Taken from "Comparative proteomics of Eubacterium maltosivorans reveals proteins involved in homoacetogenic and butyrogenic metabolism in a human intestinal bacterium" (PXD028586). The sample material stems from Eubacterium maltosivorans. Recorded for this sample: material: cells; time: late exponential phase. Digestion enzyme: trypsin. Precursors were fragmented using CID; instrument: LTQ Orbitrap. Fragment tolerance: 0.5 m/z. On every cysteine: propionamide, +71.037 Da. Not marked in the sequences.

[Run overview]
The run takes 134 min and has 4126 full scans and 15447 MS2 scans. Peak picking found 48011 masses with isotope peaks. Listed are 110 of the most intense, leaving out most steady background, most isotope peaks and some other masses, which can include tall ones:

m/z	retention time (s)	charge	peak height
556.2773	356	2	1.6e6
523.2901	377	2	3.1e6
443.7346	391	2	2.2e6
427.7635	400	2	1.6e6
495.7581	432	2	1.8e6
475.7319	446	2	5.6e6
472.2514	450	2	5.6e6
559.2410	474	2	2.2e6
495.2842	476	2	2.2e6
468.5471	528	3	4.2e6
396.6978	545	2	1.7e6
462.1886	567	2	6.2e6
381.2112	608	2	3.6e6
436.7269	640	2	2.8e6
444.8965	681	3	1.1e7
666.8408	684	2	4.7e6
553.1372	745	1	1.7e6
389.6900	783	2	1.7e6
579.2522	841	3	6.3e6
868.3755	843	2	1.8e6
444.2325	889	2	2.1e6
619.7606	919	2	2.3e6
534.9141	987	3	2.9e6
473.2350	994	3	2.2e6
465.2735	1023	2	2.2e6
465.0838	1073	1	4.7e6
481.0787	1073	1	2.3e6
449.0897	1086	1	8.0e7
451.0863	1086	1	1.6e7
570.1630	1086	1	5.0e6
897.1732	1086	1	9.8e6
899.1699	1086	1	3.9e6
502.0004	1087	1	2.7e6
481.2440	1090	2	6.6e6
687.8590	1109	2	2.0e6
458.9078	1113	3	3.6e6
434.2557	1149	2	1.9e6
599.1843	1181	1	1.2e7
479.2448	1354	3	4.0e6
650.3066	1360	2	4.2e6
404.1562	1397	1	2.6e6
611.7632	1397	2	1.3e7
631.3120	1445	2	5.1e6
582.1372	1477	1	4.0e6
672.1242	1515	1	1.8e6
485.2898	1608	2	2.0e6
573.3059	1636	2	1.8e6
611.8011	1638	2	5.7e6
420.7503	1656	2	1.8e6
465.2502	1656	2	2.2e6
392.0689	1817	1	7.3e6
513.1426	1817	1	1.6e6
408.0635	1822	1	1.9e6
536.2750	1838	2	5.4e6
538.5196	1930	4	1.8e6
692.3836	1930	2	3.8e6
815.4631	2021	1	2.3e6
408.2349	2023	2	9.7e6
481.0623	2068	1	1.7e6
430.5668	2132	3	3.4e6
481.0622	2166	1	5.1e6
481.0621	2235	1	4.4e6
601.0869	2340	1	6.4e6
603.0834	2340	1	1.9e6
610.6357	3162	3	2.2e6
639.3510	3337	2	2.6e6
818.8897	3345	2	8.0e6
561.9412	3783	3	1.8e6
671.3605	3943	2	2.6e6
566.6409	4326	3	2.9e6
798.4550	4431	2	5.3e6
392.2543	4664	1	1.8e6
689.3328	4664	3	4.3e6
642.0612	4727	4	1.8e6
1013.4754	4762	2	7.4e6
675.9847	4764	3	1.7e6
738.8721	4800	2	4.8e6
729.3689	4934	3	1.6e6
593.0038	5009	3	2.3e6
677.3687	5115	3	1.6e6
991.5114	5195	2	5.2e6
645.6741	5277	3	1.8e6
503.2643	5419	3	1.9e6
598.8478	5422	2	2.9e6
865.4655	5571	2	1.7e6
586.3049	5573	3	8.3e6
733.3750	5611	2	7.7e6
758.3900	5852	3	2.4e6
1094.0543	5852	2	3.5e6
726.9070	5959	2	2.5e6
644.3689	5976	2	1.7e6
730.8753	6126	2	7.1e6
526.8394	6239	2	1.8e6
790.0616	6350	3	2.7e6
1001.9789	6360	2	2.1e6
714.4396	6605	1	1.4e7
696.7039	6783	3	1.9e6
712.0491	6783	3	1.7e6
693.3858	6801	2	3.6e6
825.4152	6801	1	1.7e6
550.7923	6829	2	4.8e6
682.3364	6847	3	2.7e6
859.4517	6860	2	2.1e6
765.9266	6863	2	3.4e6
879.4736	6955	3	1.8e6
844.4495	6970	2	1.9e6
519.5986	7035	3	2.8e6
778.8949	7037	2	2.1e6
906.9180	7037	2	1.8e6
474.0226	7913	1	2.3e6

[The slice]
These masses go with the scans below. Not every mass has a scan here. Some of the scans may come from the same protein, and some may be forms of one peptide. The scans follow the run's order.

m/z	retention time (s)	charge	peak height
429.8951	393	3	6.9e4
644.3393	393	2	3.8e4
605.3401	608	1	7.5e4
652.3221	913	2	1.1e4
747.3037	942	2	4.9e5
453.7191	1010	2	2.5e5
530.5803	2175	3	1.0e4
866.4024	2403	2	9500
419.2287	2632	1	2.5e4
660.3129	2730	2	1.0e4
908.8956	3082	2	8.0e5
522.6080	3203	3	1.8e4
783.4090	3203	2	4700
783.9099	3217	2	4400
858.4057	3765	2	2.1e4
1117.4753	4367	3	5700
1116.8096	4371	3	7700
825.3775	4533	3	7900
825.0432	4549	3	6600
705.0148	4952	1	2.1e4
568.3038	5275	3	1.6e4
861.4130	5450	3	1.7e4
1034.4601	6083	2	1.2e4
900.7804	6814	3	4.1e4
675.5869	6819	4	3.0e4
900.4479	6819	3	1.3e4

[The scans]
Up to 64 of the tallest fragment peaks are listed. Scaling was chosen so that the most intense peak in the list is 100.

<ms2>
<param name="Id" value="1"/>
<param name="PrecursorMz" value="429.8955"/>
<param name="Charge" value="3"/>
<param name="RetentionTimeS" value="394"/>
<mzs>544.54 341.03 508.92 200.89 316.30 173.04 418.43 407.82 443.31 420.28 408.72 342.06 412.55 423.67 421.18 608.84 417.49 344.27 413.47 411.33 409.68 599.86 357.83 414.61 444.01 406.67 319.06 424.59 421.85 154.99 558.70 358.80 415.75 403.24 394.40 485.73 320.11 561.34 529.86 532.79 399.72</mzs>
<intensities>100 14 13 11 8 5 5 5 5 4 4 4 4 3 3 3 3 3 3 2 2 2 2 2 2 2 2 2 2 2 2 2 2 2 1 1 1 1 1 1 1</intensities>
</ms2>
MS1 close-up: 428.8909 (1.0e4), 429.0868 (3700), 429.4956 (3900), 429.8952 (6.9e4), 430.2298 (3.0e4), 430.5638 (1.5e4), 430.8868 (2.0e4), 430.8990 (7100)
Likeliest peptide: AEAMAAQSGKPVK (high)
Marked peaks: 407.82 = y8²⁺; 443.31 = y9²⁺; 508.92 = y10²⁺; 544.54 = y11²⁺; 608.84 = y12²⁺; 200.89 = b2; 173.04 = a2

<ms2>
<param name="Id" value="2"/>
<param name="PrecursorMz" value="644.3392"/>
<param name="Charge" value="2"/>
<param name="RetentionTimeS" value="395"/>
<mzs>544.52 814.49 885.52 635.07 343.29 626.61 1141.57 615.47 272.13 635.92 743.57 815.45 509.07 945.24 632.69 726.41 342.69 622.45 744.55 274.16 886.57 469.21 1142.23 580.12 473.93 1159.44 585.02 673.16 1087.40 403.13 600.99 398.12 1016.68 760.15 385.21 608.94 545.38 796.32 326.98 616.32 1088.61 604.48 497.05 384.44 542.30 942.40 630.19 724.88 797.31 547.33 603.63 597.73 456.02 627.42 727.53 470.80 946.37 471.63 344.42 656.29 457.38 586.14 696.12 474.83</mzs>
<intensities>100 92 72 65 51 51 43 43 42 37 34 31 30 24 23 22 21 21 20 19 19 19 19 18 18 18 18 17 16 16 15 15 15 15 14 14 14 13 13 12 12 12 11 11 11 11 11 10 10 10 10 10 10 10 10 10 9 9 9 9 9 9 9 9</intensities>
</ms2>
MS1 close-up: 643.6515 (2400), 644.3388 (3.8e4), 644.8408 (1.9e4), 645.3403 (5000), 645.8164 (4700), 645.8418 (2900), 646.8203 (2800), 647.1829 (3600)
Same neutral mass as scan 1, in a different charge state and at about the same time. Recurring here: that scan's y10²⁺, y11²⁺ and y12²⁺.
Likeliest peptide: AEAMAAQSGKPVK (very high)
Marked peaks: 343.29 = y3; 615.47 = y6; 743.57 = y7; 814.49 = y8; 885.52 = y9; 1016.68 = y10; 509.07 = y10²⁺; 544.52 = y11²⁺; 608.94 = y12²⁺; 272.13 = b3; 403.13 = b4; 1141.57 = b12; 726.41 = y7-NH3; 385.21 = b4-H2O; 656.29 = b7-NH3; 635.07 = precursor-H2O²⁺; 616.32 = y6+i; 727.53 = y7-NH3+i; 744.55 = y7+i; 815.45 = y8+i; 886.57 = y9+i

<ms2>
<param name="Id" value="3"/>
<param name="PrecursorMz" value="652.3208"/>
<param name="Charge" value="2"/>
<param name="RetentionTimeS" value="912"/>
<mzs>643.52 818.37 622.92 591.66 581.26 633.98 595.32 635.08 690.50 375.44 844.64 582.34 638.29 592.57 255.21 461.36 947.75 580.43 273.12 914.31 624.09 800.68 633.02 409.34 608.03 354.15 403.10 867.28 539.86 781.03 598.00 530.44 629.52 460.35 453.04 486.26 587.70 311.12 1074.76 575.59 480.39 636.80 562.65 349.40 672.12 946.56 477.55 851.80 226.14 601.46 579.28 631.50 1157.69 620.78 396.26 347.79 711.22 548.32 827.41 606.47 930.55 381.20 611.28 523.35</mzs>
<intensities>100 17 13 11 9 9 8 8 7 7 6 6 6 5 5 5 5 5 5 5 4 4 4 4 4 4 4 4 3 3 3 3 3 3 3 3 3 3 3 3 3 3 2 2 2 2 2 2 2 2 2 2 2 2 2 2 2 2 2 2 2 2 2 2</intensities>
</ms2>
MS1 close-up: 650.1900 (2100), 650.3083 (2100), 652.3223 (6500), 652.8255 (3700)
Likeliest peptide: ENLEKDDELAK (very high)
Marked peaks: 460.35 = y4; 575.59 = y5; 690.50 = y6; 818.37 = y7; 947.75 = y8; 486.26 = b4; 844.64 = b7; 800.68 = y7-H2O; 226.14 = b2-H2O; 643.52 = precursor-H2O²⁺

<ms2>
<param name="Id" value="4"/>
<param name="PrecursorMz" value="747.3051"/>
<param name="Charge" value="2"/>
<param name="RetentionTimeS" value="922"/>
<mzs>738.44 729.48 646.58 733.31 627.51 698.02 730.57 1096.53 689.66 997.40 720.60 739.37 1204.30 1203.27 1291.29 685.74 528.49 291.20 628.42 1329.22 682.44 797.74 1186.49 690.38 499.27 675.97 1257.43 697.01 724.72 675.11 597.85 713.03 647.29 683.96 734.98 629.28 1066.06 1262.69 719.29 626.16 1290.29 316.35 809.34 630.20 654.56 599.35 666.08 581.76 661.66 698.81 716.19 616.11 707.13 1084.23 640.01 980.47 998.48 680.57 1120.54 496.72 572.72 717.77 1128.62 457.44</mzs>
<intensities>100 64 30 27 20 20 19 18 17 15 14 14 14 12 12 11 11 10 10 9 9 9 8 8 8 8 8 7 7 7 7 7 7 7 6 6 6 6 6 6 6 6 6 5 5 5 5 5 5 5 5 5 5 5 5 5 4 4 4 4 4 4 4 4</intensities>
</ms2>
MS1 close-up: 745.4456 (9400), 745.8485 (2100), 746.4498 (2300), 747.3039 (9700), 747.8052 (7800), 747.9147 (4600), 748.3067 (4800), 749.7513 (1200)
Likeliest peptide: unknown

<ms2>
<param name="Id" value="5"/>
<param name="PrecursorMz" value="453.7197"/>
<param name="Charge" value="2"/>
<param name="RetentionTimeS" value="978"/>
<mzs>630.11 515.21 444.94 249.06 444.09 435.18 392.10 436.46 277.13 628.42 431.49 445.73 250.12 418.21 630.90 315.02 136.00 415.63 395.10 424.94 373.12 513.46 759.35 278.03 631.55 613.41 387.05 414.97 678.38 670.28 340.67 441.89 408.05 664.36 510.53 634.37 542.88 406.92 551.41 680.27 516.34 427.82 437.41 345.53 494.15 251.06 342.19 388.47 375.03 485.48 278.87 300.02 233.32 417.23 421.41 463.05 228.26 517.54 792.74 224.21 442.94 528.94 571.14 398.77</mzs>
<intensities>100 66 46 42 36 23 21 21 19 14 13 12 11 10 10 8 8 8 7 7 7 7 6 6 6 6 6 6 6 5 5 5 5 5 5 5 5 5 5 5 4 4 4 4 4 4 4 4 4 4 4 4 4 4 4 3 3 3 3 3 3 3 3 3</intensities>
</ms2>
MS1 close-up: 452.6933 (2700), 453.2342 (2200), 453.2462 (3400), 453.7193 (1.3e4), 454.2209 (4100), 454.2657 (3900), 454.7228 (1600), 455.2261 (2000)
Likeliest peptide: YIDPRNE (high)
Marked peaks: 418.21 = y3; 515.21 = y4; 630.11 = y5; 277.13 = b2; 392.10 = b3; 759.35 = b6; 249.06 = a2; 444.94 = precursor-H2O²⁺; 516.34 = y4+i

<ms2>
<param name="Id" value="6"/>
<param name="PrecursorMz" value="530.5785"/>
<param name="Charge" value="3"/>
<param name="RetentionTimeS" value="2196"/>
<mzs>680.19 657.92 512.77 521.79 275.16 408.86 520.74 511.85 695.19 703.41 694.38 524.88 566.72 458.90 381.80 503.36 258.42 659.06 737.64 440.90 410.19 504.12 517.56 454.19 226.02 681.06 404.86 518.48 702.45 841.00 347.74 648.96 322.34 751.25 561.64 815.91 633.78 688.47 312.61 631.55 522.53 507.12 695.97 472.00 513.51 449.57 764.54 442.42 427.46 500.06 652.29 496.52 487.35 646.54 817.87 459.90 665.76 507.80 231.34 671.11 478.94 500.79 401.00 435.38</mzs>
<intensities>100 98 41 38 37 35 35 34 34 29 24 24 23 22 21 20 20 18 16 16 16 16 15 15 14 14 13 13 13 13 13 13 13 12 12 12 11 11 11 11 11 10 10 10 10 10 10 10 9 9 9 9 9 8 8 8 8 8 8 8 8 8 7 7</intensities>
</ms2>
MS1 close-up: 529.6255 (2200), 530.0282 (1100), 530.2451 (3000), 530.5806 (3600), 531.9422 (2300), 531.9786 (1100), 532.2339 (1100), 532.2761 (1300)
Likeliest peptide: DDGGLHVDFDKDQK with an M+1 precursor (high)
Marked peaks: 275.16 = y2; 680.19 = y12²⁺; 737.64 = y13²⁺; 694.38 = b7; 347.74 = b7²⁺; 478.94 = b9²⁺; 657.92 = b12²⁺

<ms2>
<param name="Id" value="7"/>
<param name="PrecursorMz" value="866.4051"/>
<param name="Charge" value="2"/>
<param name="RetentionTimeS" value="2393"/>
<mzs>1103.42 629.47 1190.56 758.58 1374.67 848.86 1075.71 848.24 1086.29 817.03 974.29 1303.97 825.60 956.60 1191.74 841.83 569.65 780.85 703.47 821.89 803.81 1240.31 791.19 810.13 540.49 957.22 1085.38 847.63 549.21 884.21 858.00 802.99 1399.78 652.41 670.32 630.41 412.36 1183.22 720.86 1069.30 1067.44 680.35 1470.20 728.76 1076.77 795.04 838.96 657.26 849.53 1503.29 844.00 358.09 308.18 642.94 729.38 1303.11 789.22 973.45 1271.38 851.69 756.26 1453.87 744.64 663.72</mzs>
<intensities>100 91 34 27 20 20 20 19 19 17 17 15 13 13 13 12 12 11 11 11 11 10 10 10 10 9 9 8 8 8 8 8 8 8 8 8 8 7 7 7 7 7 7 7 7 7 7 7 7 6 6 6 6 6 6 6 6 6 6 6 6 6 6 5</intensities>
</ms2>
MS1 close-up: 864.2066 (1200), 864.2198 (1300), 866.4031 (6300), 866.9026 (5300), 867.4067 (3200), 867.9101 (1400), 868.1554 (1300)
Likeliest peptide: NNEALDM[+15.9949]GLEPAQASR (very high)
Marked peaks: 629.47 = y6; 758.58 = y7; 1075.71 = y10; 1190.56 = y11; 1303.97 = y12; 652.41 = y12²⁺; 1374.67 = y13; 358.09 = b3; 657.26 = b6; 974.29 = b9; 1103.42 = b10; 1399.78 = b13; 412.36 = b4-NH3; 956.60 = b9-H2O; 1085.38 = b10-H2O; 1453.87 = b14-NH3; 630.41 = y6+i; 1076.77 = y10+i; 1191.74 = y11+i

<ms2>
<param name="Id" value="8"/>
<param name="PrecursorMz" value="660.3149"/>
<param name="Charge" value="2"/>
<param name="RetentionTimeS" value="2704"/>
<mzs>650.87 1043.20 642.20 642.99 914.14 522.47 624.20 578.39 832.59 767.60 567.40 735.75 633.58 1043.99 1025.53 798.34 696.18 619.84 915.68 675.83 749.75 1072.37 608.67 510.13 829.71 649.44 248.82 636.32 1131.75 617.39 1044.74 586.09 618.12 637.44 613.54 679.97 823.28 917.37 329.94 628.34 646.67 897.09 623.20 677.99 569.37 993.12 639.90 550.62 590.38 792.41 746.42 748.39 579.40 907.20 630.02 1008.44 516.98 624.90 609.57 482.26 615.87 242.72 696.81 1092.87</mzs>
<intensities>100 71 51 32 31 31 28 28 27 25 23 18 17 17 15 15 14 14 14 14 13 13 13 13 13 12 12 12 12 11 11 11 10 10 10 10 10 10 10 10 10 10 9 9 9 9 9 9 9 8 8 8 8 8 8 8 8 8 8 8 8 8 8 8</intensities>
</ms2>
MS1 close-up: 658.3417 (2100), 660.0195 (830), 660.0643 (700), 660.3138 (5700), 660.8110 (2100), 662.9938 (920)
Likeliest peptide: YLEM[+15.9949]AEGYVTK (very high)
Marked peaks: 510.13 = y4; 567.40 = y5; 696.18 = y6; 914.14 = y8; 1043.20 = y9; 522.47 = y9²⁺; 624.20 = b5; 1072.37 = b9; 650.87 = precursor-H2O²⁺

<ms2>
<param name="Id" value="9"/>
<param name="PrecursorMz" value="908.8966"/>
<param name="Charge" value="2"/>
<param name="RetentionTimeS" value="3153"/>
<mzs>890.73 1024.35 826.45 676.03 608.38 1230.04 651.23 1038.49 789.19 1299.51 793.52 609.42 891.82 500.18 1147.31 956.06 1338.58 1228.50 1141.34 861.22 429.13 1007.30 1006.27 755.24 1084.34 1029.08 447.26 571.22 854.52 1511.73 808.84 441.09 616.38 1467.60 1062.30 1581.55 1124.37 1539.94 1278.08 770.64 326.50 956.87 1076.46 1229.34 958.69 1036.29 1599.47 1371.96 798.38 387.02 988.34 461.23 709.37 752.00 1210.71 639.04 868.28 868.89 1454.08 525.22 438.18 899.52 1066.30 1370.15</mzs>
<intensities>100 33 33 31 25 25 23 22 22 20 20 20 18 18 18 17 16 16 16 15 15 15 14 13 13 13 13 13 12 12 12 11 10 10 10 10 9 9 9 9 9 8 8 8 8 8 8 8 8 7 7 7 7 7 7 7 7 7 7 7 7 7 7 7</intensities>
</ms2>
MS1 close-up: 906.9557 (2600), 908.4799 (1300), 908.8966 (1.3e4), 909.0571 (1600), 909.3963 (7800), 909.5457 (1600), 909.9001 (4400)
Likeliest peptide: EAMDAASGQYGQFDGAAK (very high)
Marked peaks: 461.23 = y5; 608.38 = y6; 793.52 = y8; 1084.34 = y10; 1141.34 = y11; 1228.50 = y12; 1299.51 = y13; 808.84 = y16²⁺; 447.26 = b4; 676.03 = b7; 861.22 = b9; 1024.35 = b10; 1599.47 = b16; 1066.30 = y10-H2O; 1124.37 = y11-NH3; 1467.60 = y15-H2O; 429.13 = b4-H2O; 500.18 = b5-H2O; 1006.27 = b10-H2O; 1007.30 = b10-NH3; 1338.58 = b13-H2O; 1581.55 = b16-H2O; 571.22 = b6-H2O or y11²⁺; 1229.34 = y12+i

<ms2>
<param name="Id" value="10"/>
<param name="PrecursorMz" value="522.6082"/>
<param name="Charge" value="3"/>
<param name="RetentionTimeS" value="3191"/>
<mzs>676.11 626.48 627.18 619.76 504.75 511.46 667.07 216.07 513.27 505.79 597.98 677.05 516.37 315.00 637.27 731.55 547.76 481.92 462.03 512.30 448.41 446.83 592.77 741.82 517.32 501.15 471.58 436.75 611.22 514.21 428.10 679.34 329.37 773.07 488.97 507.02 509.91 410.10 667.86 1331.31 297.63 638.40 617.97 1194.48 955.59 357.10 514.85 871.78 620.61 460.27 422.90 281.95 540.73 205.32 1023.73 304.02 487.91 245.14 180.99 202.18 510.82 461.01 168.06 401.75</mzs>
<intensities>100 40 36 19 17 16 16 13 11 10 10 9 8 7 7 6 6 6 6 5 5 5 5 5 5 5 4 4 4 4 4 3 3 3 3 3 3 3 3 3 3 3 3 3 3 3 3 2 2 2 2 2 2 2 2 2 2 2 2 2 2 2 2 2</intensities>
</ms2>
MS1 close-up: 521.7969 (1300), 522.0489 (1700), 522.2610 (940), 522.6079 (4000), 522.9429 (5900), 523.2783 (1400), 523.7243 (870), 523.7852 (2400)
Likeliest peptide: SQVGTMYGTLAKGPR (high)
Marked peaks: 329.37 = y3; 481.92 = y9²⁺; 597.98 = y11²⁺; 626.48 = y12²⁺; 676.11 = y13²⁺; 216.07 = b2; 619.76 = b12²⁺; 667.07 = y13-H2O²⁺

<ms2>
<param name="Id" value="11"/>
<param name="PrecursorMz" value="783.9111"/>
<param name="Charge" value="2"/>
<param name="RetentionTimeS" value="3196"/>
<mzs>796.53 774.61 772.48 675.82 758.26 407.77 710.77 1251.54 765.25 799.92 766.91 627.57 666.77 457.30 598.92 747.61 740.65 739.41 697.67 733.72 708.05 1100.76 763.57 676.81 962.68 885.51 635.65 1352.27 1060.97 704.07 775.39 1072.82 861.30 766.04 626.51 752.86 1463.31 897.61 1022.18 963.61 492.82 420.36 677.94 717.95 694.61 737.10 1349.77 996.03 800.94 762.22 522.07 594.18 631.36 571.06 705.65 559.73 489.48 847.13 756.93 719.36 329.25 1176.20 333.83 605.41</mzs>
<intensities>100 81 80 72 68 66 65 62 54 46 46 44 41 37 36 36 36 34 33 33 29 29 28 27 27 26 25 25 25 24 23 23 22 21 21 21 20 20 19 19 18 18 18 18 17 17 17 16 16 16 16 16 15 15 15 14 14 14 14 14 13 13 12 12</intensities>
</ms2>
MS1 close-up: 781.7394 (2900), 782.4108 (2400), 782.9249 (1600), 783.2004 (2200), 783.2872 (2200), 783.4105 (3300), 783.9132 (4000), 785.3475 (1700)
Likeliest peptide: SQVGTMYGTLAKGPR with an M+1 precursor (high)
Marked peaks: 329.25 = y3; 457.30 = y4; 962.68 = y9; 1251.54 = y12; 626.51 = y12²⁺; 675.82 = y13²⁺; 774.61 = precursor-H2O²⁺; 963.61 = y9+i

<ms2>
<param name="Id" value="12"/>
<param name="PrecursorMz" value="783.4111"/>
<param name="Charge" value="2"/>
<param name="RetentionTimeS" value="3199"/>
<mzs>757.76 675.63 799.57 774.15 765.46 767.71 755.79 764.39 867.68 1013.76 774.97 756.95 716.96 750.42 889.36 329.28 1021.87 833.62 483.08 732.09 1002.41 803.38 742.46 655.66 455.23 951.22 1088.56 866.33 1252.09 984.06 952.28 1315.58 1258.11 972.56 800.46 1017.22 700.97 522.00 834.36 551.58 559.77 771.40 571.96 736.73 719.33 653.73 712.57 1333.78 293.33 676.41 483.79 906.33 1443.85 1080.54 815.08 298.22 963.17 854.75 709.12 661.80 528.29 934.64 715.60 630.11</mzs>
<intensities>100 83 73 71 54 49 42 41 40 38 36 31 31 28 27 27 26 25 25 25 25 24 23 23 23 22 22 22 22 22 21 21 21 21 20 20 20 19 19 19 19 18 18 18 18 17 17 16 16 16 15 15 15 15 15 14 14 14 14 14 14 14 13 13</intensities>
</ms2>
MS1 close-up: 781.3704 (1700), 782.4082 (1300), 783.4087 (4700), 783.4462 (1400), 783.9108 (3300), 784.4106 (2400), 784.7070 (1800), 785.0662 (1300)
Likeliest peptide: SQVGTMYGTLAKGPR (high)
Marked peaks: 329.28 = y3; 528.29 = y5; 742.46 = y7; 799.57 = y8; 1333.78 = y13-NH3; 298.22 = b3-NH3; 455.23 = b5-H2O; 750.42 = b7-NH3; 774.15 = precursor-H2O²⁺; 800.46 = y8+i

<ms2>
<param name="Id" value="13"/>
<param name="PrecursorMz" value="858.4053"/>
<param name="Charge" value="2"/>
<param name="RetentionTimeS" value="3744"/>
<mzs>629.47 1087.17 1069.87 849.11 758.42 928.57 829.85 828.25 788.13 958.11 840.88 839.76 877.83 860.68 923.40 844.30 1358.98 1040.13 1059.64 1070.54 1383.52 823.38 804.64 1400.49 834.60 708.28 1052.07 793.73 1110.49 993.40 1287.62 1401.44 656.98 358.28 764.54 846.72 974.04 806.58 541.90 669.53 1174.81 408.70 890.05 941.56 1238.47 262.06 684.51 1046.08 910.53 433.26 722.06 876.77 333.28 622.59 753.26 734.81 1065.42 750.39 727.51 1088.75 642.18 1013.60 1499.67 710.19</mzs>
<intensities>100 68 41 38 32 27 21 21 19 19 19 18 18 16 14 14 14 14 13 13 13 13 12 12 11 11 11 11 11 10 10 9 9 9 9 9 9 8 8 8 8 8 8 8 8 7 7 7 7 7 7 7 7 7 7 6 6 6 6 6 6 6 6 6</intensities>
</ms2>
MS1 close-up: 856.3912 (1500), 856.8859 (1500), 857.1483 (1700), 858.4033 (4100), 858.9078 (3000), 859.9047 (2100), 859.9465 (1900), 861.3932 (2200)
Against scan 7, the neutral mass is about 16.00 Da lighter. Recurring here: scan 7's b3, y6 and y7. Moved by the same mass: that scan's b10 to 1087.17, b13 to 1383.52, y10 to 1059.64, y11 to 1174.81, y12 to 1287.62.
Likeliest peptide: NNEALDMGLEPAQASR (very high)
Marked peaks: 262.06 = y2; 333.28 = y3; 629.47 = y6; 758.42 = y7; 928.57 = y9; 1059.64 = y10; 1174.81 = y11; 1287.62 = y12; 358.28 = b3; 788.13 = b7; 1087.17 = b10; 1383.52 = b13; 910.53 = y9-H2O; 828.25 = b8-NH3; 941.56 = b9-NH3; 1070.54 = b10-NH3; 1238.47 = b12-NH3; 849.11 = precursor-H2O²⁺

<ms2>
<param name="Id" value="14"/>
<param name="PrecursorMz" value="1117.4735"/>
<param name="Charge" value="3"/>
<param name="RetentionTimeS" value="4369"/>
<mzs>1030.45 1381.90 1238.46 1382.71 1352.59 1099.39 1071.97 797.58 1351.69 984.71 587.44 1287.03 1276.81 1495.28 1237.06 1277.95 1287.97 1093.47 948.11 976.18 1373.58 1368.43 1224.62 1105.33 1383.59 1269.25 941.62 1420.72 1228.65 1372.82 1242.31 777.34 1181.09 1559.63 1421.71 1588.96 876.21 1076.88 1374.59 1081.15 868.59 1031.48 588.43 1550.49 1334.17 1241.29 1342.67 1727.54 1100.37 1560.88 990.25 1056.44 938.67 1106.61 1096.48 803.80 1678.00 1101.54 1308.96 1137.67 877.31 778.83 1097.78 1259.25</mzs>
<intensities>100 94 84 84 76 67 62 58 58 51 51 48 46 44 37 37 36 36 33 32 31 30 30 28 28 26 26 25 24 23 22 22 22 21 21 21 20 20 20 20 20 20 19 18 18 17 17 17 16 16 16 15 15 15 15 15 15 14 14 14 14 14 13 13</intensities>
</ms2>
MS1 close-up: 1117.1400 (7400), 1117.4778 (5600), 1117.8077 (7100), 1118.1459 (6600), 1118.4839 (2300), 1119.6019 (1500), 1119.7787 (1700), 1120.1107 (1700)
Likeliest peptide: MEYSHEVNSMCCVASN[+0.9840]ANHGCAPIPEEGR with an M+1 precursor (low); alternatively MEYSHEVN[+0.9840]SMCCVASNANHGCAPIPEEGR with an M+1 precursor (very low); alternatively MEYSHEVNSMCCVASNAN[+0.9840]HGCAPIPEEGR with an M+1 precursor (very low)
Marked peaks (top candidate): 587.44 = y5; 797.58 = y7; 868.59 = y8; 1099.39 = y10; 984.71 = y18²⁺; 1287.03 = y23²⁺; 1351.69 = y24²⁺; 777.34 = b6; 778.83 = b12²⁺; 1495.28 = b26²⁺; 1559.63 = b27²⁺; 588.43 = y5+i; 1100.37 = y10+i

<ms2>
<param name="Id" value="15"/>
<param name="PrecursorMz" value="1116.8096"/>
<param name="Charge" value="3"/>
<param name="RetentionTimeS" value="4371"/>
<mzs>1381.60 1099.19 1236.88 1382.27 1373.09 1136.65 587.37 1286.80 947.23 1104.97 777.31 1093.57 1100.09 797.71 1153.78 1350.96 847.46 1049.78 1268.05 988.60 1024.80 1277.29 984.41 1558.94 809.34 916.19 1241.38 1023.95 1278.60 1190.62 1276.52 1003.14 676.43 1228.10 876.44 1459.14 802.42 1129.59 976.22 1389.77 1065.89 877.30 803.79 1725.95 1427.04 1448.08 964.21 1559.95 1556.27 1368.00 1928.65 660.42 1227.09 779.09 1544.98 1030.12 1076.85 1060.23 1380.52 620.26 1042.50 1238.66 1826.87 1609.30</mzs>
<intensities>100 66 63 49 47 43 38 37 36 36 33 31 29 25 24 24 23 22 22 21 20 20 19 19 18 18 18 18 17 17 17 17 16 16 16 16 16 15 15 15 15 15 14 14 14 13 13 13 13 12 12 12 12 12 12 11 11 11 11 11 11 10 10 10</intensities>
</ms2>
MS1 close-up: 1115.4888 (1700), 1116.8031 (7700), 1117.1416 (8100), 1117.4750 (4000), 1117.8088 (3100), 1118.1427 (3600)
Likeliest peptide: MEYSHEVNSMCCVASNANHGCAPIPEEGR (very high)
Marked peaks: 587.37 = y5; 797.71 = y7; 1042.50 = y9; 847.46 = y16²⁺; 984.41 = y18²⁺; 1136.65 = y20²⁺; 1286.80 = y23²⁺; 947.23 = y25³⁺; 1544.98 = y27²⁺; 1609.30 = y28²⁺; 777.31 = b6; 876.44 = b7; 779.09 = b12²⁺; 1241.38 = b21²⁺; 1276.52 = b22²⁺; 1381.60 = b24²⁺; 1228.10 = y22-H2O²⁺; 1190.62 = b10-H2O; 1236.88 = y11 or y22²⁺; 1350.96 = y24²⁺ or y12

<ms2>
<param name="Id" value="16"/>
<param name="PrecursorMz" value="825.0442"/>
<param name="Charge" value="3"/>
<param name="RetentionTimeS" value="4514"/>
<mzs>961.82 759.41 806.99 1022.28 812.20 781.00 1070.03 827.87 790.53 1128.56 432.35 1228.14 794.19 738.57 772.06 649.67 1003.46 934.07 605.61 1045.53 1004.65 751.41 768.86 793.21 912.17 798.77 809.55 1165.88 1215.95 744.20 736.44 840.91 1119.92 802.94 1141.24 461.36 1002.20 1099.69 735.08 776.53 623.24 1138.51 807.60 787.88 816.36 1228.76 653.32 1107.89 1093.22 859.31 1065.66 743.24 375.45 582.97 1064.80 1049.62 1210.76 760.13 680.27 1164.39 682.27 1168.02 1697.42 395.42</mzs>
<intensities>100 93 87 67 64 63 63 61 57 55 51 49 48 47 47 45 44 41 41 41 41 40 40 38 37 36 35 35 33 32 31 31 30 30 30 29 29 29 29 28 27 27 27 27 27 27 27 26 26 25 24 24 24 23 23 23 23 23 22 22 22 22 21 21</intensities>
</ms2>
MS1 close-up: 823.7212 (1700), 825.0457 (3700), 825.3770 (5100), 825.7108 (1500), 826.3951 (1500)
Likeliest peptide: KGMDPKEAMDAASGQYGQFDGAAK (very high)
Marked peaks: 736.44 = y7; 793.21 = y8; 1141.24 = y11; 743.24 = y15²⁺; 623.24 = b12²⁺; 759.41 = b15²⁺; 840.91 = b16²⁺; 1064.80 = b20²⁺; 1093.22 = b21²⁺; 1128.56 = b22²⁺; 776.53 = b23³⁺ or y23-H2O³⁺

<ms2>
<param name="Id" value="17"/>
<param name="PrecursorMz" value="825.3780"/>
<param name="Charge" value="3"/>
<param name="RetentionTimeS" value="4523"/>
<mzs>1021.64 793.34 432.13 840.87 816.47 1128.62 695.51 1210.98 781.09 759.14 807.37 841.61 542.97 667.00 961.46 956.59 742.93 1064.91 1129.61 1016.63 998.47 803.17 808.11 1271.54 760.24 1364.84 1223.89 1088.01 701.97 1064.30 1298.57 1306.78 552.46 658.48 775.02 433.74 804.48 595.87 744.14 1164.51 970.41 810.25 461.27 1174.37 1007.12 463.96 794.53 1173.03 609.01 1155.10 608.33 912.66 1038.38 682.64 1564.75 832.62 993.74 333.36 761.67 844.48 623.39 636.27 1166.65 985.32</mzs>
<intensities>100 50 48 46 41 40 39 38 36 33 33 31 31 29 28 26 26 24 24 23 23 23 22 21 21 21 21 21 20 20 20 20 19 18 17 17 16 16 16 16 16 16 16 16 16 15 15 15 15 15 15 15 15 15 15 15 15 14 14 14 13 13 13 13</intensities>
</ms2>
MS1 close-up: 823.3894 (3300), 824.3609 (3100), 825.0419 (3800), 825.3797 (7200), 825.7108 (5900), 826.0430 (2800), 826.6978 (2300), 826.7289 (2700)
Likeliest peptide: KGMDPKEAMDAASGQYGQFDGAAK with an M+1 precursor (very high)
Marked peaks: 461.27 = y5; 608.33 = y6; 793.34 = y8; 956.59 = y9; 542.97 = y10²⁺; 844.48 = y17²⁺; 1021.64 = y20²⁺; 1173.03 = y23²⁺; 432.13 = b4; 552.46 = b10²⁺; 1174.37 = b11; 623.39 = b12²⁺; 667.00 = b13²⁺; 695.51 = b14²⁺; 463.96 = b14³⁺; 759.14 = b15²⁺; 840.87 = b16²⁺; 1007.12 = b19²⁺; 1064.91 = b20²⁺; 1128.62 = b22²⁺; 970.41 = b9-H2O; 1155.10 = b23-H2O²⁺; 794.53 = y8+i

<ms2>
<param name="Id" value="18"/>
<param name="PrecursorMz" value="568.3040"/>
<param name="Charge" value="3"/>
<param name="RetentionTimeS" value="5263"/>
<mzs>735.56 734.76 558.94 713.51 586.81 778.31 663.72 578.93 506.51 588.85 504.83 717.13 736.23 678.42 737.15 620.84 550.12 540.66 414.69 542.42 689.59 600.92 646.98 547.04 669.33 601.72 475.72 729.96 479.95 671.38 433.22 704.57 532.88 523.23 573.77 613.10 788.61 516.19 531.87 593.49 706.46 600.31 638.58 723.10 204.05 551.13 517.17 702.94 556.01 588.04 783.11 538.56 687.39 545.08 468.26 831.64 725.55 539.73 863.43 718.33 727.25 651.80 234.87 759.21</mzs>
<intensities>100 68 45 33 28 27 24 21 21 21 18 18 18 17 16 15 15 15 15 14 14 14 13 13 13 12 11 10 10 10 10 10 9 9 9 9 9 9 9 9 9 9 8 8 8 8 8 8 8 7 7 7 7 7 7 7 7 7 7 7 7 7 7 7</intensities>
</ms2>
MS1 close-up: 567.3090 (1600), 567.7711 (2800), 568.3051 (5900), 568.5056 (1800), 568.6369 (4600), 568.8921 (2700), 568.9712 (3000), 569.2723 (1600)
Likeliest peptide: FSIDPNVVIAEEGGKK (high)
Marked peaks: 831.64 = y8; 620.84 = y12²⁺; 678.42 = y13²⁺; 734.76 = y14²⁺; 593.49 = b11²⁺

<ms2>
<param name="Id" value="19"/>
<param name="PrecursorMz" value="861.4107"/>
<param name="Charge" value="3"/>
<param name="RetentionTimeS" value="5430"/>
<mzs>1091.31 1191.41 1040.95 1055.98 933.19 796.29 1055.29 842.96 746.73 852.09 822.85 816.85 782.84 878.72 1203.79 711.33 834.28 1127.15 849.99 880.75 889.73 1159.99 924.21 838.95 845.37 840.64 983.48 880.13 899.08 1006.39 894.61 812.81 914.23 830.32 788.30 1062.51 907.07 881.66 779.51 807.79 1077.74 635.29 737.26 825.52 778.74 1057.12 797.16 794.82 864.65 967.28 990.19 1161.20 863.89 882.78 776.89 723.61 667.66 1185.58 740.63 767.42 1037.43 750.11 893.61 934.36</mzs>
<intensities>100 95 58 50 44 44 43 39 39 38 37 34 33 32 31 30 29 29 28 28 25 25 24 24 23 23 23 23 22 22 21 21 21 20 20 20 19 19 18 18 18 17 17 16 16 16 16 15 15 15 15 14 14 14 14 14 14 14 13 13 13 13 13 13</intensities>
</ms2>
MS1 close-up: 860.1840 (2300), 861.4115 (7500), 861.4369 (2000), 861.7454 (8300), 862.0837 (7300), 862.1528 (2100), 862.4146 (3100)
Likeliest peptide: SLEATDTSWVAGEAPAREFACTAK (very high)
Marked peaks: 746.73 = y14²⁺; 796.29 = y15²⁺; 889.73 = y16²⁺; 933.19 = y17²⁺; 983.48 = y18²⁺; 1040.95 = y19²⁺; 1091.31 = y20²⁺; 1127.15 = y21²⁺; 1191.41 = y22²⁺; 711.33 = y6 or y13²⁺

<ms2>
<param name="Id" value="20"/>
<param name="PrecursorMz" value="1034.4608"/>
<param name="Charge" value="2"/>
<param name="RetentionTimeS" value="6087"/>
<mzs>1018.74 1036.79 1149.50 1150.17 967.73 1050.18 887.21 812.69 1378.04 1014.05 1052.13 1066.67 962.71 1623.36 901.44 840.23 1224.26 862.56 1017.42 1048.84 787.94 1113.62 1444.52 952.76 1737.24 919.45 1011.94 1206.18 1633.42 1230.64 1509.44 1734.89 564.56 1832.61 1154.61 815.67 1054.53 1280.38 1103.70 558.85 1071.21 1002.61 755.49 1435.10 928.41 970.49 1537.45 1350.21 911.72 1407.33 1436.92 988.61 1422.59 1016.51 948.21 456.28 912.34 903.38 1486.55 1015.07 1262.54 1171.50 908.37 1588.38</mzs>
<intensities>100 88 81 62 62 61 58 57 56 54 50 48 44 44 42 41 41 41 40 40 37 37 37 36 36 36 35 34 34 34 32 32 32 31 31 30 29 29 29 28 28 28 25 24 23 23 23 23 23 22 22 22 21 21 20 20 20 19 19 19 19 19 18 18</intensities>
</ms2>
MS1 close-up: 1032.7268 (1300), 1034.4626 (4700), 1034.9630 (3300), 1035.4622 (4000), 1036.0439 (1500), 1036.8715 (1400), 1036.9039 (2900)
Likeliest peptide: ELSDDMDIVM[+15.9949]DDDNILAK (very high)
Marked peaks: 903.38 = y8; 1050.18 = y9; 1149.50 = y10; 1262.54 = y11; 1623.36 = y14; 1280.38 = b11; 1737.24 = b15; 787.94 = y7 or b7-H2O

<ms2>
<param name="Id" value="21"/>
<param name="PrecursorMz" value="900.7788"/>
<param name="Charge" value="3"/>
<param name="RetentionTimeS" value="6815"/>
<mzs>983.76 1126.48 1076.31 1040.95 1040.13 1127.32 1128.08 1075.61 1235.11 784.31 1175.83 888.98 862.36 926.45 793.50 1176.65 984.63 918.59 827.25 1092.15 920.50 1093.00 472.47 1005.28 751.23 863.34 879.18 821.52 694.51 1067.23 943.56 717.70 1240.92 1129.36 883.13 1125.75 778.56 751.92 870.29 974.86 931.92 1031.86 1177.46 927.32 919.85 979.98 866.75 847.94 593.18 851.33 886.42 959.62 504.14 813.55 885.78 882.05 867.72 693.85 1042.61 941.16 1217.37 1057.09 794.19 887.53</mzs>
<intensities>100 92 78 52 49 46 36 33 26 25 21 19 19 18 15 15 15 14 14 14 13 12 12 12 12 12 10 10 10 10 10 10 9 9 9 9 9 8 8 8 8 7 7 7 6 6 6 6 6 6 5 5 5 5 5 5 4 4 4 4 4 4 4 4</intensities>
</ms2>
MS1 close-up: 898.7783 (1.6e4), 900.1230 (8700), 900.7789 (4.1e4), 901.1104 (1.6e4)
Likeliest peptide: GYEVTAIN[+0.9840]EHGEVIEDLAERIEGR (moderate); alternatively GYEVTAINEHGEVIEDLAERIEGR with an M+1 precursor (very low)
Marked peaks (top candidate): 943.56 = y8; 472.47 = y8²⁺; 793.50 = y14²⁺; 862.36 = y15²⁺; 983.76 = y17²⁺; 1040.95 = y18²⁺; 1076.31 = y19²⁺; 1126.48 = y20²⁺; 1240.92 = y22²⁺; 1235.11 = b22²⁺; 1067.23 = y19-H2O²⁺; 926.45 = y16²⁺ or y8-NH3

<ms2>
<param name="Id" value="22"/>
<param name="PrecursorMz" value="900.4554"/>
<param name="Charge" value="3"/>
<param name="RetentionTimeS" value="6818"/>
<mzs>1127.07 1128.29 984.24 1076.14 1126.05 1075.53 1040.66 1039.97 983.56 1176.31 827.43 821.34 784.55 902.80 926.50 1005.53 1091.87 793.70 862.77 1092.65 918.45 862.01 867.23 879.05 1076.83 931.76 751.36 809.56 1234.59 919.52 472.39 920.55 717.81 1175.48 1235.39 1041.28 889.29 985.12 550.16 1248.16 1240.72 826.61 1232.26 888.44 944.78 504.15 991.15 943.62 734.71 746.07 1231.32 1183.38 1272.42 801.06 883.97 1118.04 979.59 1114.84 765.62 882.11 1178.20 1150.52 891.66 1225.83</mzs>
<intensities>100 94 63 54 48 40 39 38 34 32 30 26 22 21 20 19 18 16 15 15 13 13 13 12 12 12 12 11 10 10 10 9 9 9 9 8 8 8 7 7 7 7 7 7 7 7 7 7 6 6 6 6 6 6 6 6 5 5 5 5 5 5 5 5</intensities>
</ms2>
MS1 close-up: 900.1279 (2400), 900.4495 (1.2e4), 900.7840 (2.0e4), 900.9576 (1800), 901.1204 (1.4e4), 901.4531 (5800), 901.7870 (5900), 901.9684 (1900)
Likeliest peptide: GYEVTAINEHGEVIEDLAERIEGR (high)
Marked peaks: 943.62 = y8; 472.39 = y8²⁺; 793.70 = y14²⁺; 862.01 = y15²⁺; 983.56 = y17²⁺; 1039.97 = y18²⁺; 1075.53 = y19²⁺; 1126.05 = y20²⁺; 751.36 = y20³⁺; 1175.48 = y21²⁺; 827.43 = y22³⁺; 550.16 = b5; 879.05 = b16²⁺; 1234.59 = b22²⁺; 784.55 = y14-H2O²⁺ or y21³⁺; 821.34 = b15²⁺ or y22-H2O³⁺

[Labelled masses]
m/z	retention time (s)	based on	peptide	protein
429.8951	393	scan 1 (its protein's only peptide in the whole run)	AEAMAAQSGKPVK	Membrane protein insertase YidC (A0A4P9C9J4) (rests on one peptide)
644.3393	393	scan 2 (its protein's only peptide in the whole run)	AEAMAAQSGKPVK	Membrane protein insertase YidC (A0A4P9C9J4) (rests on one peptide)
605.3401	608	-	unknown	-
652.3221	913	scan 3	ENLEKDDELAK	rpoC
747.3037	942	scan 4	unknown	-
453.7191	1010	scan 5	YIDPRNE	NIF system FeS cluster assembly NifU N-terminal domain-containing protein (A0A4P9CB76)
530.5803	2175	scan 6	DDGGLHVDFDKDQK with an M+1 precursor	mnmA
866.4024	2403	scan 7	NNEALDM[+15.9949]GLEPAQASR	rpoC
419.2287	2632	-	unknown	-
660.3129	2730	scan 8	YLEM[+15.9949]AEGYVTK	NIF system FeS cluster assembly NifU N-terminal domain-containing protein (A0A4P9CB76)
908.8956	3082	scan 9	EAMDAASGQYGQFDGAAK	NIF system FeS cluster assembly NifU N-terminal domain-containing protein (A0A4P9CB76)
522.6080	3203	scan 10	SQVGTMYGTLAKGPR	NIF system FeS cluster assembly NifU N-terminal domain-containing protein (A0A4P9CB76)
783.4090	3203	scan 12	SQVGTMYGTLAKGPR	NIF system FeS cluster assembly NifU N-terminal domain-containing protein (A0A4P9CB76)
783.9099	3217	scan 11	SQVGTMYGTLAKGPR with an M+1 precursor	NIF system FeS cluster assembly NifU N-terminal domain-containing protein (A0A4P9CB76)
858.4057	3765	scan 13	NNEALDMGLEPAQASR	rpoC
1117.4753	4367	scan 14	MEYSHEVNSMCCVASN[+0.9840]ANHGCAPIPEEGR with an M+1 precursor (uncertain)	NIF system FeS cluster assembly NifU N-terminal domain-containing protein (A0A4P9CB76)
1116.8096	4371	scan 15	MEYSHEVNSMCCVASNANHGCAPIPEEGR	NIF system FeS cluster assembly NifU N-terminal domain-containing protein (A0A4P9CB76)
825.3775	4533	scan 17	KGMDPKEAMDAASGQYGQFDGAAK with an M+1 precursor	NIF system FeS cluster assembly NifU N-terminal domain-containing protein (A0A4P9CB76)
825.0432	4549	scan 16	KGMDPKEAMDAASGQYGQFDGAAK	NIF system FeS cluster assembly NifU N-terminal domain-containing protein (A0A4P9CB76)
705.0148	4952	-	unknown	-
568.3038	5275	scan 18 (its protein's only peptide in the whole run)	FSIDPNVVIAEEGGKK	Uncharacterized protein (A0A4P9C796) (rests on one peptide)
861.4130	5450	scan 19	SLEATDTSWVAGEAPAREFACTAK	mnmA
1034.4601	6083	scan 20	ELSDDMDIVM[+15.9949]DDDNILAK	rpoC
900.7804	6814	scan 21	GYEVTAIN[+0.9840]EHGEVIEDLAERIEGR (uncertain)	rpoC
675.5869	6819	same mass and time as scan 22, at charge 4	GYEVTAINEHGEVIEDLAERIEGR	rpoC
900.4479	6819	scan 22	GYEVTAINEHGEVIEDLAERIEGR	rpoC

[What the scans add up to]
- Scans 3, 7, 13, 20, 21 and 22: 4 peptides of DNA-directed RNA polymerase subunit beta' (rpoC, A0A4P9C8M9). These scans cover residues 800-823, 1079-1094, 1189-1206 and 1213-1223 of its 1250 residues.
- Scans 5, 8, 9, 10, 11, 12, 14, 15, 16 and 17: 6 peptides of NIF system FeS cluster assembly NifU N-terminal domain-containing protein (CPZ25_016670, A0A4P9CB76). These scans cover residues 1-29, 149-174 and 200-230 of its 230 residues.
- Scans 6 and 19: 2 peptides of tRNA-specific 2-thiouridylase MnmA (mnmA, A0A4P9C7C0). These scans cover residues 279-302 and 318-331 of its 359 residues.